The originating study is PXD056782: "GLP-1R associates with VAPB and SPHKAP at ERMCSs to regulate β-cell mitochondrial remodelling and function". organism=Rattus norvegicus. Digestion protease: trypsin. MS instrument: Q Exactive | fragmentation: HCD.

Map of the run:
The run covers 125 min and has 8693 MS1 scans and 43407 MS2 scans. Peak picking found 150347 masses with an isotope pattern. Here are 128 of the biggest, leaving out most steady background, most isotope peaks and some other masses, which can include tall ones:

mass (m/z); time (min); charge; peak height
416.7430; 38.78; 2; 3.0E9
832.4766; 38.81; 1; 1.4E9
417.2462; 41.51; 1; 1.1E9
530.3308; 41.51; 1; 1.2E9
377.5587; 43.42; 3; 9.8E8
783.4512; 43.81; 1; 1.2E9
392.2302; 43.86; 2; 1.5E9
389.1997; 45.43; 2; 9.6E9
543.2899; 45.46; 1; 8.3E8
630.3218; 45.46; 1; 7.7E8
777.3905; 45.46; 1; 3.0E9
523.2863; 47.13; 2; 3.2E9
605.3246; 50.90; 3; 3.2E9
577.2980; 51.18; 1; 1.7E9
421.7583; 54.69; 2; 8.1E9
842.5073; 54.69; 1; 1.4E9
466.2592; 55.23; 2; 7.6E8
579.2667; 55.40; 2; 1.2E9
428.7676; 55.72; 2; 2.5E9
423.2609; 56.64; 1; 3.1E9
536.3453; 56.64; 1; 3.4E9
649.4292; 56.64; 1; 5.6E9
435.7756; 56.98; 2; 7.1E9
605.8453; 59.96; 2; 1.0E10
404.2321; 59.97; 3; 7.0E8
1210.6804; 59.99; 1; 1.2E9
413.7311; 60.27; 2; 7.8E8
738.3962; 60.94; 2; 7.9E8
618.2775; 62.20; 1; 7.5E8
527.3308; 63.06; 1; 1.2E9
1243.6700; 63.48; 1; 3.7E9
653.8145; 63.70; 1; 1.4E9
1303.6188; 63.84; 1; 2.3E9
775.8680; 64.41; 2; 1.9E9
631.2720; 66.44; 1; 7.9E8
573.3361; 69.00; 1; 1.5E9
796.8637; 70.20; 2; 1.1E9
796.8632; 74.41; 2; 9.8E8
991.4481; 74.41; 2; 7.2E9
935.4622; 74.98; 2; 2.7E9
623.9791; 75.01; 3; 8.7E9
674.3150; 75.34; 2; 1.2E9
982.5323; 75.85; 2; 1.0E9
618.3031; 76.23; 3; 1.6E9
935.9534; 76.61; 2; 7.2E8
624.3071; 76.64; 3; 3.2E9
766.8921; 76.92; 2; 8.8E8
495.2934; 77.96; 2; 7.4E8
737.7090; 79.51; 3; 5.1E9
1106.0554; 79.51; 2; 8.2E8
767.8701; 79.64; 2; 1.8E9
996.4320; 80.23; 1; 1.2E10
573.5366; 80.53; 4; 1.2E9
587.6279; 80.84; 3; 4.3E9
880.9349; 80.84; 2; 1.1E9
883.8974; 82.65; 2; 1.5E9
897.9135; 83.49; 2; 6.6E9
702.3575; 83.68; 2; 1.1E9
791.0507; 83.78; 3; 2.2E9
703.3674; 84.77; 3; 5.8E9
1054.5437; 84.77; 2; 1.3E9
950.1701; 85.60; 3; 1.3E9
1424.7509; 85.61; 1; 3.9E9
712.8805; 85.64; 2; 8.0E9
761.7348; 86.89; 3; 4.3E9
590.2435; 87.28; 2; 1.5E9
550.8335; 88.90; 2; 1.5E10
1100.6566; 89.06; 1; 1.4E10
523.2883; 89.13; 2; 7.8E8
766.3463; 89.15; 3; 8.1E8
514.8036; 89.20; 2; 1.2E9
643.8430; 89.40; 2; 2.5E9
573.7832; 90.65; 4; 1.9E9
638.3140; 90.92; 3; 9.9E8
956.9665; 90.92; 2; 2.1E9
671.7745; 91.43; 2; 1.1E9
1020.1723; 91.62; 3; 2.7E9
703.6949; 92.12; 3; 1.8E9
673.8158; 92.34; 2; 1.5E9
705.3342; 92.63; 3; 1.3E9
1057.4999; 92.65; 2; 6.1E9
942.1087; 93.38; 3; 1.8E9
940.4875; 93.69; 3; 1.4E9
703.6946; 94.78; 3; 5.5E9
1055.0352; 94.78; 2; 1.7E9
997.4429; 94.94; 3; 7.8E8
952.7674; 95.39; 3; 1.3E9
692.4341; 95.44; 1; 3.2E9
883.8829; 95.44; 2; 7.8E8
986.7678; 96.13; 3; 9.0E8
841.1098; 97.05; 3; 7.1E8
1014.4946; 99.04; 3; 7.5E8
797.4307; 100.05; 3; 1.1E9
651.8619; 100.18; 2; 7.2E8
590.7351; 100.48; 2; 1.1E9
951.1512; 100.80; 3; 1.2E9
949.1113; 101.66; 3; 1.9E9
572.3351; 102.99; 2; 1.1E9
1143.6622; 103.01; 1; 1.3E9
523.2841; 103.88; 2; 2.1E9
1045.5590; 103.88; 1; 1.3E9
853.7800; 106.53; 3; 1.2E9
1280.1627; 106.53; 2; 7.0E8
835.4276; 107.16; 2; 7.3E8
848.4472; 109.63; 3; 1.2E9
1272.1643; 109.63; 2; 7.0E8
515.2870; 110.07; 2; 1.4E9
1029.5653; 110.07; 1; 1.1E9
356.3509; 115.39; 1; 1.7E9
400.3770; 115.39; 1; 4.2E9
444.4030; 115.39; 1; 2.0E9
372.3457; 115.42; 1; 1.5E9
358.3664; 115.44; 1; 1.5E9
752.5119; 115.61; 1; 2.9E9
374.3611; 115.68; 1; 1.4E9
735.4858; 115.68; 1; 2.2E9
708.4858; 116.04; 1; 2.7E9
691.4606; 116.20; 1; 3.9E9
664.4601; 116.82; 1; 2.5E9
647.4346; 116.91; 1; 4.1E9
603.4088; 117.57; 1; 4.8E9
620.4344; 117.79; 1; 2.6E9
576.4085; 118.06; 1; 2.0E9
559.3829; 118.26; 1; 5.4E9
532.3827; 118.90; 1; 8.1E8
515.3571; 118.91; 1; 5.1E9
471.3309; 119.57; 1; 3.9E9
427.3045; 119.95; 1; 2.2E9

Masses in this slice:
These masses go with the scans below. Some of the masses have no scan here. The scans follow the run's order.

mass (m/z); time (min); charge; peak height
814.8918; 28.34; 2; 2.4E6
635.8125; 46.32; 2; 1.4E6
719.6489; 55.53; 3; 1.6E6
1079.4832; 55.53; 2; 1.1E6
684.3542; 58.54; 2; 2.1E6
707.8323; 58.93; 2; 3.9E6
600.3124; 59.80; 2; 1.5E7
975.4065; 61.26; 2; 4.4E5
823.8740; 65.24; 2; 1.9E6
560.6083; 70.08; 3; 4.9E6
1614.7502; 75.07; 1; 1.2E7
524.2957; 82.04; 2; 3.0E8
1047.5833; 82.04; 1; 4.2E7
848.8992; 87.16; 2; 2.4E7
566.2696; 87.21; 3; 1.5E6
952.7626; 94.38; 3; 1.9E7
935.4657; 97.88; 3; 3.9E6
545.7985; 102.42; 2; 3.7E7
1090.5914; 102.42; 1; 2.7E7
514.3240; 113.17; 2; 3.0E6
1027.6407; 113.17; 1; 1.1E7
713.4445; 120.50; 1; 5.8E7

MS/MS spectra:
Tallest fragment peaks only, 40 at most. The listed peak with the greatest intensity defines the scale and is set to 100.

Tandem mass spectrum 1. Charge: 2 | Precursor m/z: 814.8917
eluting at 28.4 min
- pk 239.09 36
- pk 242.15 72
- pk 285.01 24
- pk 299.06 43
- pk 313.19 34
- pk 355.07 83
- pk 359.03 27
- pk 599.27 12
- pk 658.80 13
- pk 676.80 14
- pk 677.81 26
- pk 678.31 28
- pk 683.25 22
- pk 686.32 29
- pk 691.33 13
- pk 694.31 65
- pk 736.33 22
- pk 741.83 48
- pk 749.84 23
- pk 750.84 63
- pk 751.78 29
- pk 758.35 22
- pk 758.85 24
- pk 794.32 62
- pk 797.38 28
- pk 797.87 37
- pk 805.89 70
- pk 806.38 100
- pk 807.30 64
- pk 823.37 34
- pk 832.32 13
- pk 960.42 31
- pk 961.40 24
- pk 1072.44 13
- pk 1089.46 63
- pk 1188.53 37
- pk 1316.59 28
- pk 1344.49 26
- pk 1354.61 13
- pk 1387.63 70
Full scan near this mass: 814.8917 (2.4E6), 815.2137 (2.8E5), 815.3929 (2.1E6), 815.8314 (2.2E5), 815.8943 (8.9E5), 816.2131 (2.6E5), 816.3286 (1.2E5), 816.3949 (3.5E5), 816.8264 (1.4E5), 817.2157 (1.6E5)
Annotation: none made
Rank 1: not identified

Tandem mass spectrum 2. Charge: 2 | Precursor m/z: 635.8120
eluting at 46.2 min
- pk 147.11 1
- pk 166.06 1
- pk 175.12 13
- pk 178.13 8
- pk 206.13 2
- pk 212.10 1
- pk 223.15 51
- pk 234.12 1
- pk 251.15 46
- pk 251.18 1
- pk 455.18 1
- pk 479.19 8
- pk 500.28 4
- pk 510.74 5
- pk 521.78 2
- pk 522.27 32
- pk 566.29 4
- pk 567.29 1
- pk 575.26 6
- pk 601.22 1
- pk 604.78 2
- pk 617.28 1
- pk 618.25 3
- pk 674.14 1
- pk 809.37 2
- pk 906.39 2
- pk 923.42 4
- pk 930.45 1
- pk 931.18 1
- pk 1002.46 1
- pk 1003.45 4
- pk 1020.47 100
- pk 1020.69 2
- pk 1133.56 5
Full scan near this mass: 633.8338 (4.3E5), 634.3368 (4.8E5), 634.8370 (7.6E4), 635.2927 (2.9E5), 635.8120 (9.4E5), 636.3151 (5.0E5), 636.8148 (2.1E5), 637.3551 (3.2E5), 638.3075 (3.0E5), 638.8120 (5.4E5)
Annotation: {"y1": 175.12, "y4": 566.29, "y6": 809.37, "y7": 923.42, "y8": 1020.47, "y8^2": 510.74, "y9": 1133.56, "y9^2": 567.29, "b2": 251.15, "y7-NH3": 906.39, "y8-H2O": 1002.46, "y8-NH3": 1003.45, "a2": 223.15, "PN internal": 212.10, "PNNE internal": 455.18, "PNNEY internal": 618.25}
Rank 1: HLPNNEYIDR
Reliability: 99%

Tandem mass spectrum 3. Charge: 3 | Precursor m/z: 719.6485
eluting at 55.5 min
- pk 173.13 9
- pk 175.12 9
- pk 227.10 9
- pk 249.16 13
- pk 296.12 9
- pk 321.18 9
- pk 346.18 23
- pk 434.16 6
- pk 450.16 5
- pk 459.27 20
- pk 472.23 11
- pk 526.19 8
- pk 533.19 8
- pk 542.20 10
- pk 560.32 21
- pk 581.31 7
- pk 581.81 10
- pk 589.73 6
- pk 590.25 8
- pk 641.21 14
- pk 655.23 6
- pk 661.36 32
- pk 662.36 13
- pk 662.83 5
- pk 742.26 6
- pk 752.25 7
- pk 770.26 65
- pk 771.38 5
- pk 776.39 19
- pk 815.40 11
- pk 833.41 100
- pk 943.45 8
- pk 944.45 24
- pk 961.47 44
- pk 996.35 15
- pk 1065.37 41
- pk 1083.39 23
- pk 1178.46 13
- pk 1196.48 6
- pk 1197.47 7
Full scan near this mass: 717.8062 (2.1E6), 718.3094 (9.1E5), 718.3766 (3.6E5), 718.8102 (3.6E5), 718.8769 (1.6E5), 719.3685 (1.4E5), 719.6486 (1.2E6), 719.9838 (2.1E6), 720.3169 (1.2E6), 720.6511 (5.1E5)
Annotation: {"y1": 175.12, "y3": 346.18, "y4": 459.27, "y5": 560.32, "y6": 661.36, "y7": 776.39, "y8": 833.41, "y9": 961.47, "b5": 526.19, "b6": 641.21, "b7": 770.26, "b8^2": 434.16, "b9": 996.35, "b10": 1083.39, "b10^2": 542.20, "y8-H2O": 815.40, "y9-H2O": 943.45, "y9-NH3": 944.45, "y9-H2O^2": 472.23, "b7-H2O": 752.25, "b10-H2O": 1065.37, "b10-H2O^2": 533.19, "b11-H2O": 1178.46, "b11-H2O^2": 589.73, "a7": 742.26, "EP internal": 227.10}
Rank 1: DGESHDEPESLQGDTTLGNR
Reliability: 99%

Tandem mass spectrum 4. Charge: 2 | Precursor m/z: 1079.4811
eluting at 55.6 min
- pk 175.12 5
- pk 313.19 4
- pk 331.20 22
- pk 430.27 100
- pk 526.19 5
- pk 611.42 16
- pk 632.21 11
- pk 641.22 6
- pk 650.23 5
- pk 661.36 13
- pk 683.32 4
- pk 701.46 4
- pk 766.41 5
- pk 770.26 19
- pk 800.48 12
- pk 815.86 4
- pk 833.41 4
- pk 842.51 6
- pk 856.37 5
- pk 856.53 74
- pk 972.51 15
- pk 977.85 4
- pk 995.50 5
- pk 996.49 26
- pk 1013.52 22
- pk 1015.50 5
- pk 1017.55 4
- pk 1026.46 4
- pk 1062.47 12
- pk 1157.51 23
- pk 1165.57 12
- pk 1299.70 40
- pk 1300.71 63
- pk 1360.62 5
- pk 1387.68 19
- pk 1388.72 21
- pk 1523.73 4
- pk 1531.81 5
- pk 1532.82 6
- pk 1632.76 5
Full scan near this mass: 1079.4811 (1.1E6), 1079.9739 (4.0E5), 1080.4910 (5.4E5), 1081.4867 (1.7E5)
Annotation: {"y1": 175.12, "y6": 661.36, "y8": 833.41, "y13": 1387.68, "b5": 526.19, "b6": 641.22, "b7": 770.26}
Rank 1: DGESHDEPESLQGDTTLGNR with an M+1 precursor
Reliability: 85%
Other contenders: anything else [15%]

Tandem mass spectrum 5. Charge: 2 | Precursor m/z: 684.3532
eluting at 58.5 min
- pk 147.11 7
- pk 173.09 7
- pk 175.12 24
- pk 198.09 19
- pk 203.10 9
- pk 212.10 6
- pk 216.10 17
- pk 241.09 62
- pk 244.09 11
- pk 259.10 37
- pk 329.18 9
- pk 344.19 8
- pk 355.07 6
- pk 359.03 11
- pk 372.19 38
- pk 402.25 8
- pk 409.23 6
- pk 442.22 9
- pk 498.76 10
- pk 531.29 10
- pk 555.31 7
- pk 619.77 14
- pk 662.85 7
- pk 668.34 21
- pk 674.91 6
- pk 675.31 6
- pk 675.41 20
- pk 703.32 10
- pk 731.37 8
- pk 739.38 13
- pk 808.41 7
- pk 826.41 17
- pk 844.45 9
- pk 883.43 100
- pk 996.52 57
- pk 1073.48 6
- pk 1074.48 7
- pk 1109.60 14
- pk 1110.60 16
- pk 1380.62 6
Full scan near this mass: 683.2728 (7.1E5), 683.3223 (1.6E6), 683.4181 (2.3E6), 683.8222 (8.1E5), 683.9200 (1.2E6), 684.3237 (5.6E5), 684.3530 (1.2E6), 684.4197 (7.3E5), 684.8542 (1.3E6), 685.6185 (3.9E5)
Annotation: {"y1": 175.12, "y3": 402.25, "y4": 531.29, "y5": 668.34, "y6": 739.38, "y7": 826.41, "y8": 883.43, "y8^2": 442.22, "y9": 996.52, "y9^2": 498.76, "y10": 1109.60, "y10^2": 555.31, "b2": 259.10, "b3": 372.19, "y7-H2O": 808.41, "b2-H2O": 241.09, "a3": 344.19, "GSA-H2O internal": 198.09, "GSA internal": 216.10, "LGSA internal": 329.18, "y10 M+1": 1110.60}
Rank 1: [Carbamyl]-SQLLGSAHEVQR
Reliability: 90%

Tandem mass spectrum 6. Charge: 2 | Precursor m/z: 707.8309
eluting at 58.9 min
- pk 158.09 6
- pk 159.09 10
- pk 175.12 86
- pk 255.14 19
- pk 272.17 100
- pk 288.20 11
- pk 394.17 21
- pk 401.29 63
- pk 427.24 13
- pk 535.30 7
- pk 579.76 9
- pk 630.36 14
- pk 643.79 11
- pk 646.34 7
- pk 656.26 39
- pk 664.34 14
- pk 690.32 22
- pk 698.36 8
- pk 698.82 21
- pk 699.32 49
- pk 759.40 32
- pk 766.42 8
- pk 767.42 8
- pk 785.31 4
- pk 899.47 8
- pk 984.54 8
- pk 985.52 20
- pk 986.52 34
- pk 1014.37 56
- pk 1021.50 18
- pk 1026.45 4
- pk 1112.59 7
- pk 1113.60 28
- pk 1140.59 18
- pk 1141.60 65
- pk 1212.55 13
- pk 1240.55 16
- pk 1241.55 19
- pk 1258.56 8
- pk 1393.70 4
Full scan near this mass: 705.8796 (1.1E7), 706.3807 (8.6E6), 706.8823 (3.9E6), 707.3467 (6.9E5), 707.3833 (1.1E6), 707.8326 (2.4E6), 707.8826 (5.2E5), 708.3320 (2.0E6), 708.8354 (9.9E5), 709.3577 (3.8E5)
Annotation: {"y1": 175.12, "y2": 288.20, "y3": 401.29, "y5": 630.36, "y6": 759.40, "y8": 1021.50, "y9^2": 579.76, "y10^2": 643.79, "b3": 394.17, "b5": 656.26, "b6": 785.31, "b8": 1014.37, "b10": 1240.55, "y1-NH3": 158.09, "a10": 1212.55, "prec-NH3^2": 699.32, "b10 M+1": 1241.55}
Rank 1: KQDFDENDILR plus a sodium ion in place of a proton (+21.982 Da), site not determined
Reliability: 90%

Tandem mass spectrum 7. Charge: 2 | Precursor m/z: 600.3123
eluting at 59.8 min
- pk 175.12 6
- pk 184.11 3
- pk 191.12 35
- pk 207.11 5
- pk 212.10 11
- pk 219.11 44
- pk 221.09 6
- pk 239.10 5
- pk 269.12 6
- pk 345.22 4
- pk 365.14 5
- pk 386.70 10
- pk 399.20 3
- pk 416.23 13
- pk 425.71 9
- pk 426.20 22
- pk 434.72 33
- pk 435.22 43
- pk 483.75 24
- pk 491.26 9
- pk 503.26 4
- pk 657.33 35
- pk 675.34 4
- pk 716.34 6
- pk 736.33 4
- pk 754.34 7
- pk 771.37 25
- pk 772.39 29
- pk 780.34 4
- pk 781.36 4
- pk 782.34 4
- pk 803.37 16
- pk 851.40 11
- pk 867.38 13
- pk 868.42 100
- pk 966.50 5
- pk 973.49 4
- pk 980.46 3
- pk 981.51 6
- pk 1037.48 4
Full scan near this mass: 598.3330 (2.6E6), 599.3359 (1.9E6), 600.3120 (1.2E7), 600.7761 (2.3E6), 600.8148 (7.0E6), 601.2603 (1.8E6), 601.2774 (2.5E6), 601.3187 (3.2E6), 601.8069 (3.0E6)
Annotation: {"y1": 175.12, "y4": 416.23, "y5": 503.26, "y7": 657.33, "y8": 771.37, "y9": 868.42, "y9^2": 434.72, "y10": 981.51, "y10^2": 491.26, "b2": 219.11, "y4-NH3": 399.20, "y8-NH3": 754.34, "y9-NH3": 851.40, "y9-H2O^2": 425.71, "y9-NH3^2": 426.20, "a2": 191.12, "PN-CO internal": 184.11, "PN internal": 212.10, "PNG internal": 269.12}
Rank 1: AFIPNGPSPGSR
Reliability: 99%
Probable second peptide in the scan: YGLSSM[Oxidation]QGWR/2 at m/z 600.78, with b2 221.09, y6 780.34, y7 867.38, y8 980.46, y9 1037.48

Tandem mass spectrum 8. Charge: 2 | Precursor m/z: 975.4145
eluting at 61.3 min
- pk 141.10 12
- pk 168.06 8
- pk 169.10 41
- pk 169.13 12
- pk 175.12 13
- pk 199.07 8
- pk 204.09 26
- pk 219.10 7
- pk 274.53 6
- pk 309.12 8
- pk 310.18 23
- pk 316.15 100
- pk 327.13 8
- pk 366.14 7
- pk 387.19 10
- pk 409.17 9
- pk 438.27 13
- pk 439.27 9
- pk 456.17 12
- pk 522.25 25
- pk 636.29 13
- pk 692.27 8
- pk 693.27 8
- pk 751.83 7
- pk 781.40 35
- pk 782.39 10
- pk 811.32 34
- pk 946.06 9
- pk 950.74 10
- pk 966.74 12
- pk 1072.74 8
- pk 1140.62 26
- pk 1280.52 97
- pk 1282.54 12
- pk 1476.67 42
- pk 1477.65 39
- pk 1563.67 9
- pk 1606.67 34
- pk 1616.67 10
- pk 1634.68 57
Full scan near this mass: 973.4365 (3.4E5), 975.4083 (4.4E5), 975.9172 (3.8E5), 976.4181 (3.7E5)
Annotation: {"y2": 219.10, "y3": 316.15, "y4": 387.19, "y12": 1280.52, "y14": 1476.67, "b15": 1563.67, "b16": 1634.68, "b4-H2O": 327.13, "b5-H2O": 456.17, "b16-H2O": 1616.67, "AP-CO internal": 141.10, "AP internal": 169.10}
Rank 1: EAGSEPVPEQESTEAAPAE + a sodium ion in place of a proton (+21.982 Da) (site open)
Reliability: 40%
Other contenders: anything else [60%]

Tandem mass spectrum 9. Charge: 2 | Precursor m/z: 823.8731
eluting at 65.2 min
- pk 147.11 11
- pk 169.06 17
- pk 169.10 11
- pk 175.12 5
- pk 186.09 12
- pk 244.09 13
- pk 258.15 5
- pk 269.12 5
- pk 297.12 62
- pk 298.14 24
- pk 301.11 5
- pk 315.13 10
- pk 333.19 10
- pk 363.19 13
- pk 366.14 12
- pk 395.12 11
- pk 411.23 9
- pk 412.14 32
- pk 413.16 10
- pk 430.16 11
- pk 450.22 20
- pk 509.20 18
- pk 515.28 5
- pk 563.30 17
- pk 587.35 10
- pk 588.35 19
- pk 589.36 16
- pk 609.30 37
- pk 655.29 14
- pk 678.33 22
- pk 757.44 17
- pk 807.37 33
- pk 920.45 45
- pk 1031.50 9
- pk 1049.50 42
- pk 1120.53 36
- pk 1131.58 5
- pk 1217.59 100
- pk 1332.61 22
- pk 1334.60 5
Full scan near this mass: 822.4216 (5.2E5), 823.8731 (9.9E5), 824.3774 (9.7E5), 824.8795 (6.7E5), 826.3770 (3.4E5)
Annotation: {"y1": 147.11, "y3": 363.19, "y4": 450.22, "y5": 563.30, "y6": 678.33, "y7": 807.37, "y8": 920.45, "y9": 1049.50, "y10": 1120.53, "y11": 1217.59, "y11^2": 609.30, "y12": 1332.61, "b3": 315.13, "b4": 430.16, "y2-H2O": 258.15, "y9-H2O": 1031.50, "b2-H2O": 169.06, "b3-H2O": 297.12, "b4-H2O": 412.14, "b5-H2O": 509.20, "PA internal": 169.10, "GQ internal": 186.09, "QD internal": 244.09, "PAE internal": 298.14, "GQD internal": 301.11, "PAEIED internal": 655.29}
Rank 1: EGQDPAEIEDLSSEK
Reliability: 99%

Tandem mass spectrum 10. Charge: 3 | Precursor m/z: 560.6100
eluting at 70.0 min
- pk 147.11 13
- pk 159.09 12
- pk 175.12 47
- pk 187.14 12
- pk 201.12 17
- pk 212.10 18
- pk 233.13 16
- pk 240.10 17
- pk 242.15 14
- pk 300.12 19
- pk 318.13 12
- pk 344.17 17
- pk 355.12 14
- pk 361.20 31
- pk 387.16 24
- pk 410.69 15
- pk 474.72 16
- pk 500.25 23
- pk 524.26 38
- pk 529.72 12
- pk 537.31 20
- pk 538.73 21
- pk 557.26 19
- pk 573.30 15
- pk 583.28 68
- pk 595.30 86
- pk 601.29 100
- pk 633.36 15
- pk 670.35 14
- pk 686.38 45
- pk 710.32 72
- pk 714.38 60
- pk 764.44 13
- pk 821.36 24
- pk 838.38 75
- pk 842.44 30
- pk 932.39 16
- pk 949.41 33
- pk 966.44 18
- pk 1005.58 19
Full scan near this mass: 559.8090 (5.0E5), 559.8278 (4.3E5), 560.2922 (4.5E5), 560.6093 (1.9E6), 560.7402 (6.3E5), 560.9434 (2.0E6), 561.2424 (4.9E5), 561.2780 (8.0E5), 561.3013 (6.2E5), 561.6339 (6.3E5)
Annotation: {"y1": 175.12, "y2": 361.20, "y3": 524.26, "y4": 595.30, "y5": 710.32, "y6": 838.38, "y7": 966.44, "b3": 387.16, "b4": 500.25, "b5": 601.29, "b6": 714.38, "b7": 842.44, "y2-NH3": 344.17, "y6-NH3": 821.36, "y6-H2O^2": 410.69, "y7-NH3": 949.41, "y7-H2O^2": 474.72, "b5-H2O": 583.28, "a5": 573.30, "a6": 686.38, "LQ internal": 242.15, "W immonium": 159.09}
Rank 1: DRDITLQQDAYWR
Reliability: 99%

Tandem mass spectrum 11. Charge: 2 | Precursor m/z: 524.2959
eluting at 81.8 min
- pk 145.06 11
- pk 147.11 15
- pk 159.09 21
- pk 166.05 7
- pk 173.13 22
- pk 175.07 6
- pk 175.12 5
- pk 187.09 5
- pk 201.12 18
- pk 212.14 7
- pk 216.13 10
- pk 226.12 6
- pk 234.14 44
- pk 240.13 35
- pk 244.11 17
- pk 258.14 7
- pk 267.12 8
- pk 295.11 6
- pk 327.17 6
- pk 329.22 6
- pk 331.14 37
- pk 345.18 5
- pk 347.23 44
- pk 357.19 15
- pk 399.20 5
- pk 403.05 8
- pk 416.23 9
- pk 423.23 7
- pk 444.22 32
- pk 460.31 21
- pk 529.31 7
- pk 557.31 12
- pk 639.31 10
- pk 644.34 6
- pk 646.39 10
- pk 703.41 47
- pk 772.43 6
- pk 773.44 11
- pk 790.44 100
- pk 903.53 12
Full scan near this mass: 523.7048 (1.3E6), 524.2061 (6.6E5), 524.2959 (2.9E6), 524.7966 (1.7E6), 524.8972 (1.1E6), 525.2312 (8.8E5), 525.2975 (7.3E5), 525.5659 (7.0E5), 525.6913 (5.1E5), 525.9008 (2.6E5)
Annotation: {"y1": 147.11, "y2": 234.14, "y3": 347.23, "y4": 460.31, "y5": 646.39, "y6": 703.41, "y7": 790.44, "y8": 903.53, "b2": 145.06, "b3": 258.14, "b4": 345.18, "y2-H2O": 216.13, "y3-H2O": 329.22, "y7-H2O": 772.43, "b3-H2O": 240.13, "b4-H2O": 327.17, "SL-CO internal": 173.13, "SL internal": 201.12, "GW internal": 244.11, "SGW internal": 331.14, "GWI internal": 357.19, "LSGW internal": 444.22, "W immonium": 159.09}
Rank 1: GSLSGWILSK
Reliability: 99%

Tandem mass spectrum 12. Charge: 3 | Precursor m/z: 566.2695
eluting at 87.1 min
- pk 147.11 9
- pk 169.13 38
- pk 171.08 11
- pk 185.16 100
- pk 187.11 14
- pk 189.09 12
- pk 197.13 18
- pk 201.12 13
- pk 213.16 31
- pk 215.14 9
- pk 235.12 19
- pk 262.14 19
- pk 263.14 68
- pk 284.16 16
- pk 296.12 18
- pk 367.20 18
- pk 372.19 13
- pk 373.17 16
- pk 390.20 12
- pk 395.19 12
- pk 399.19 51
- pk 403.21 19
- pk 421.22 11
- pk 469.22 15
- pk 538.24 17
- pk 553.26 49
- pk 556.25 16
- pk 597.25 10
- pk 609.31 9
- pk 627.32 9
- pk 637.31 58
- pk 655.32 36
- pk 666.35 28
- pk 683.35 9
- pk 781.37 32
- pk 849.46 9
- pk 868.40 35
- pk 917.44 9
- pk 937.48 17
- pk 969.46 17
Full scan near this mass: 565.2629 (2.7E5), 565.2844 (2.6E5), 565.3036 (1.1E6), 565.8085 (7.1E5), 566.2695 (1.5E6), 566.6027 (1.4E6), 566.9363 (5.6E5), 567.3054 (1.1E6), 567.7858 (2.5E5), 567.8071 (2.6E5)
Annotation: {"y1": 147.11, "y2": 262.14, "y3": 390.20, "y4": 553.26, "y5": 666.35, "y6": 781.37, "y7": 868.40, "y8": 969.46, "y3-H2O": 372.19, "y3-NH3": 373.17, "b3-H2O": 296.12, "b4-H2O": 395.19, "b6-H2O": 597.25, "a2": 189.09, "SPV internal": 284.16, "PVSD internal": 399.19}
Rank 1: ESPVSDLTSDLYQDK
Reliability: 99%

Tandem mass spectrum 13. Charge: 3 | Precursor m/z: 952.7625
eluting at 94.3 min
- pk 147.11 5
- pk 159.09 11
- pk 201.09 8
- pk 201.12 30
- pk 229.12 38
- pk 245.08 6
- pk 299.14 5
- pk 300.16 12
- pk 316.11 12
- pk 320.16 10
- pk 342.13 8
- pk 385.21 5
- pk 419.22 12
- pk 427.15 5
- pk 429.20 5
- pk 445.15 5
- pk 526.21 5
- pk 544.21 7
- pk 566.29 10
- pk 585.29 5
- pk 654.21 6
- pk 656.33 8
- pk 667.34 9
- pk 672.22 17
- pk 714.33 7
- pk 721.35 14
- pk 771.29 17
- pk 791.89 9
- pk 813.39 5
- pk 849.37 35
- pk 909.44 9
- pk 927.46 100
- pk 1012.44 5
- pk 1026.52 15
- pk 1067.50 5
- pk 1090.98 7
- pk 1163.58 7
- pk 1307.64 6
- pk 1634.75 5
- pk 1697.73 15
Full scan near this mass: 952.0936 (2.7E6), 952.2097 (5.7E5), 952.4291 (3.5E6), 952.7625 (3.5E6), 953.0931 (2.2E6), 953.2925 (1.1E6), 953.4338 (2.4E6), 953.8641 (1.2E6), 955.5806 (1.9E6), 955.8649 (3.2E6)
Annotation: none made
Rank 1: not identified

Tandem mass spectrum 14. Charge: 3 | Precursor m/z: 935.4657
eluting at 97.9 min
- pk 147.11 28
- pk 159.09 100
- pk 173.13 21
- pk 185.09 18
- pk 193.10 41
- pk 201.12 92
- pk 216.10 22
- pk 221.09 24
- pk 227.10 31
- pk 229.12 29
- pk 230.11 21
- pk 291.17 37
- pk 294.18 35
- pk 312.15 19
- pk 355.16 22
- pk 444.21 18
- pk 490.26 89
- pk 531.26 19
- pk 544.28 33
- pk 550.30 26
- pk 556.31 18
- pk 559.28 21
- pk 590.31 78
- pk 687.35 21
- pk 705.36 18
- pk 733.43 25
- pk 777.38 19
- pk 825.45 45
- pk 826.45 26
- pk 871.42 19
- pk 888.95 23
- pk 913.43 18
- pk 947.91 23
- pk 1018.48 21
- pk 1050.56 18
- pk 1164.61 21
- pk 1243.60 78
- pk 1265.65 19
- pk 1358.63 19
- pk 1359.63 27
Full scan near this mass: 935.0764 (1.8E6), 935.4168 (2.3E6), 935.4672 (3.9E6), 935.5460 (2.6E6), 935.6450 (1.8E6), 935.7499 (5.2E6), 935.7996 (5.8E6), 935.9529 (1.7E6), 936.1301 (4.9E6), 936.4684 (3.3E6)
Annotation: {"y1": 147.11, "y2": 294.18, "y4": 556.31, "y7": 871.42, "y8": 1018.48, "y10": 1243.60, "y11": 1358.63, "b2": 229.12, "b3-H2O": 312.15, "a2": 201.12, "y11 M+1": 1359.63}
Rank 1: DLTQNTAISINFKDPQFAEDYVFK
Reliability: 90%

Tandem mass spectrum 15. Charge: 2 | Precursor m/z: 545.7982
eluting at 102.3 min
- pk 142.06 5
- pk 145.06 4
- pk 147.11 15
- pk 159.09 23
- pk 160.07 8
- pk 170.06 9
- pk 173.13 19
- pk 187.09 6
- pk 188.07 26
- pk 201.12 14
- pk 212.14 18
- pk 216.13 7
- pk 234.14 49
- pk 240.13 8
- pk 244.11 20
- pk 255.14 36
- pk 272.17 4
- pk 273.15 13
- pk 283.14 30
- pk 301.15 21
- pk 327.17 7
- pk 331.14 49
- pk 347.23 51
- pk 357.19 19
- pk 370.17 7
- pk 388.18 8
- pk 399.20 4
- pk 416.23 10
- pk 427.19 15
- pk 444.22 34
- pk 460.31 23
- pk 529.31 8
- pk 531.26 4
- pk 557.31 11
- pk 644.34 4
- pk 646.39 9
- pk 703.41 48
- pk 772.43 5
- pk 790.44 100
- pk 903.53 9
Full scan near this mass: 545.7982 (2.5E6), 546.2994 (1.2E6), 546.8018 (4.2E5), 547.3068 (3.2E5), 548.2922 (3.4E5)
Compared with scan 11, this peptide measures about 43.00 Da heavier. The peaks in common include scan 11's y1, y2, y3, y4, y5, y6, y7 and y8. Shifted by that mass: that scan's b2 to 188.07, b3 to 301.15, b4 to 388.18.
Annotation: {"y1": 147.11, "y2": 234.14, "y3": 347.23, "y4": 460.31, "y5": 646.39, "y6": 703.41, "y7": 790.44, "y8": 903.53, "b2": 188.07, "b3": 301.15, "b4": 388.18, "y2-H2O": 216.13, "y7-H2O": 772.43, "b2-H2O": 170.06, "b3-H2O": 283.14, "b4-H2O": 370.17, "b5-H2O": 427.19, "a2": 160.07, "a3": 273.15, "SG internal": 145.06, "SL-CO internal": 173.13, "SL internal": 201.12, "GW internal": 244.11, "SGW internal": 331.14, "GWI internal": 357.19, "LSGW internal": 444.22, "W immonium": 159.09}
Rank 1: [Carbamyl]-GSLSGWILSK
Reliability: 90%

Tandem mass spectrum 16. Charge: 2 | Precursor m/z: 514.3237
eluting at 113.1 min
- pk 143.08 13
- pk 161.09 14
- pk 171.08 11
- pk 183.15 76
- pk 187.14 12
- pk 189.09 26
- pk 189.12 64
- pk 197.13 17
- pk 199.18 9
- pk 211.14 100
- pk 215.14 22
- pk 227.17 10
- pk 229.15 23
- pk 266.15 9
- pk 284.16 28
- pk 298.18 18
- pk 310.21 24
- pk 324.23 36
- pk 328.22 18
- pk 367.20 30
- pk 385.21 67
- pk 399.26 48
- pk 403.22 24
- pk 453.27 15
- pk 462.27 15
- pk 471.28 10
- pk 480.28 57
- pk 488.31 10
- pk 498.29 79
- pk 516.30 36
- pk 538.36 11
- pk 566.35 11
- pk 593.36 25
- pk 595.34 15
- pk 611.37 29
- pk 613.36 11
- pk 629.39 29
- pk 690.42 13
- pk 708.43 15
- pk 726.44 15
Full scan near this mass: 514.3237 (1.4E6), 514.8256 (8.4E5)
Annotation: {"y2": 189.12, "y4": 399.26, "b2": 189.09, "b4": 403.22, "b5": 516.30, "b6": 629.39, "b7": 726.44, "b2-H2O": 171.08, "b3-H2O": 284.16, "b4-H2O": 385.21, "b5-H2O": 498.29, "b6-H2O": 611.37, "b7-H2O": 708.43, "a2": 161.09, "a5": 488.31, "IP-CO internal": 183.15, "TL-CO internal": 187.14, "TL-H2O internal": 197.13, "LI-CO internal": 199.18, "IP internal": 211.14, "TL internal": 215.14, "LI internal": 227.17, "LTL-H2O internal": 310.21, "LIP internal": 324.23, "LTL internal": 328.22}
Rank 1: STLTLIPLLG
Reliability: 99%

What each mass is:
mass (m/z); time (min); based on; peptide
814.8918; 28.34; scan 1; not assigned
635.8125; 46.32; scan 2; HLPNNEYIDR
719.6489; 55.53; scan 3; DGESHDEPESLQGDTTLGNR
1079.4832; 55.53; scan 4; DGESHDEPESLQGDTTLGNR with an M+1 precursor
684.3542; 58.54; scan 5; [Carbamyl]-SQLLGSAHEVQR
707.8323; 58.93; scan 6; KQDFDENDILR plus a sodium ion in place of a proton (+21.982 Da), site not determined
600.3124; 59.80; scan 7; AFIPNGPSPGSR
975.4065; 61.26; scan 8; EAGSEPVPEQESTEAAPAE with a sodium ion in place of a proton (+21.982 Da); the site is not settled (only a guess)
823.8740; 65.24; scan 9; EGQDPAEIEDLSSEK
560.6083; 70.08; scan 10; DRDITLQQDAYWR
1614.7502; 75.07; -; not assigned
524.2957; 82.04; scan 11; GSLSGWILSK
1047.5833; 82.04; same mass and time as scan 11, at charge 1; GSLSGWILSK
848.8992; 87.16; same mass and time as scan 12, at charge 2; ESPVSDLTSDLYQDK
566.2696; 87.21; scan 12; ESPVSDLTSDLYQDK
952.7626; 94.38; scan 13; not assigned
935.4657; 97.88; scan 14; DLTQNTAISINFKDPQFAEDYVFK
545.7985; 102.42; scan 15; [Carbamyl]-GSLSGWILSK
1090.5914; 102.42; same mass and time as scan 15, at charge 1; [Carbamyl]-GSLSGWILSK
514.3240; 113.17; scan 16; STLTLIPLLG
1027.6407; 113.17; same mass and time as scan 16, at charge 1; STLTLIPLLG
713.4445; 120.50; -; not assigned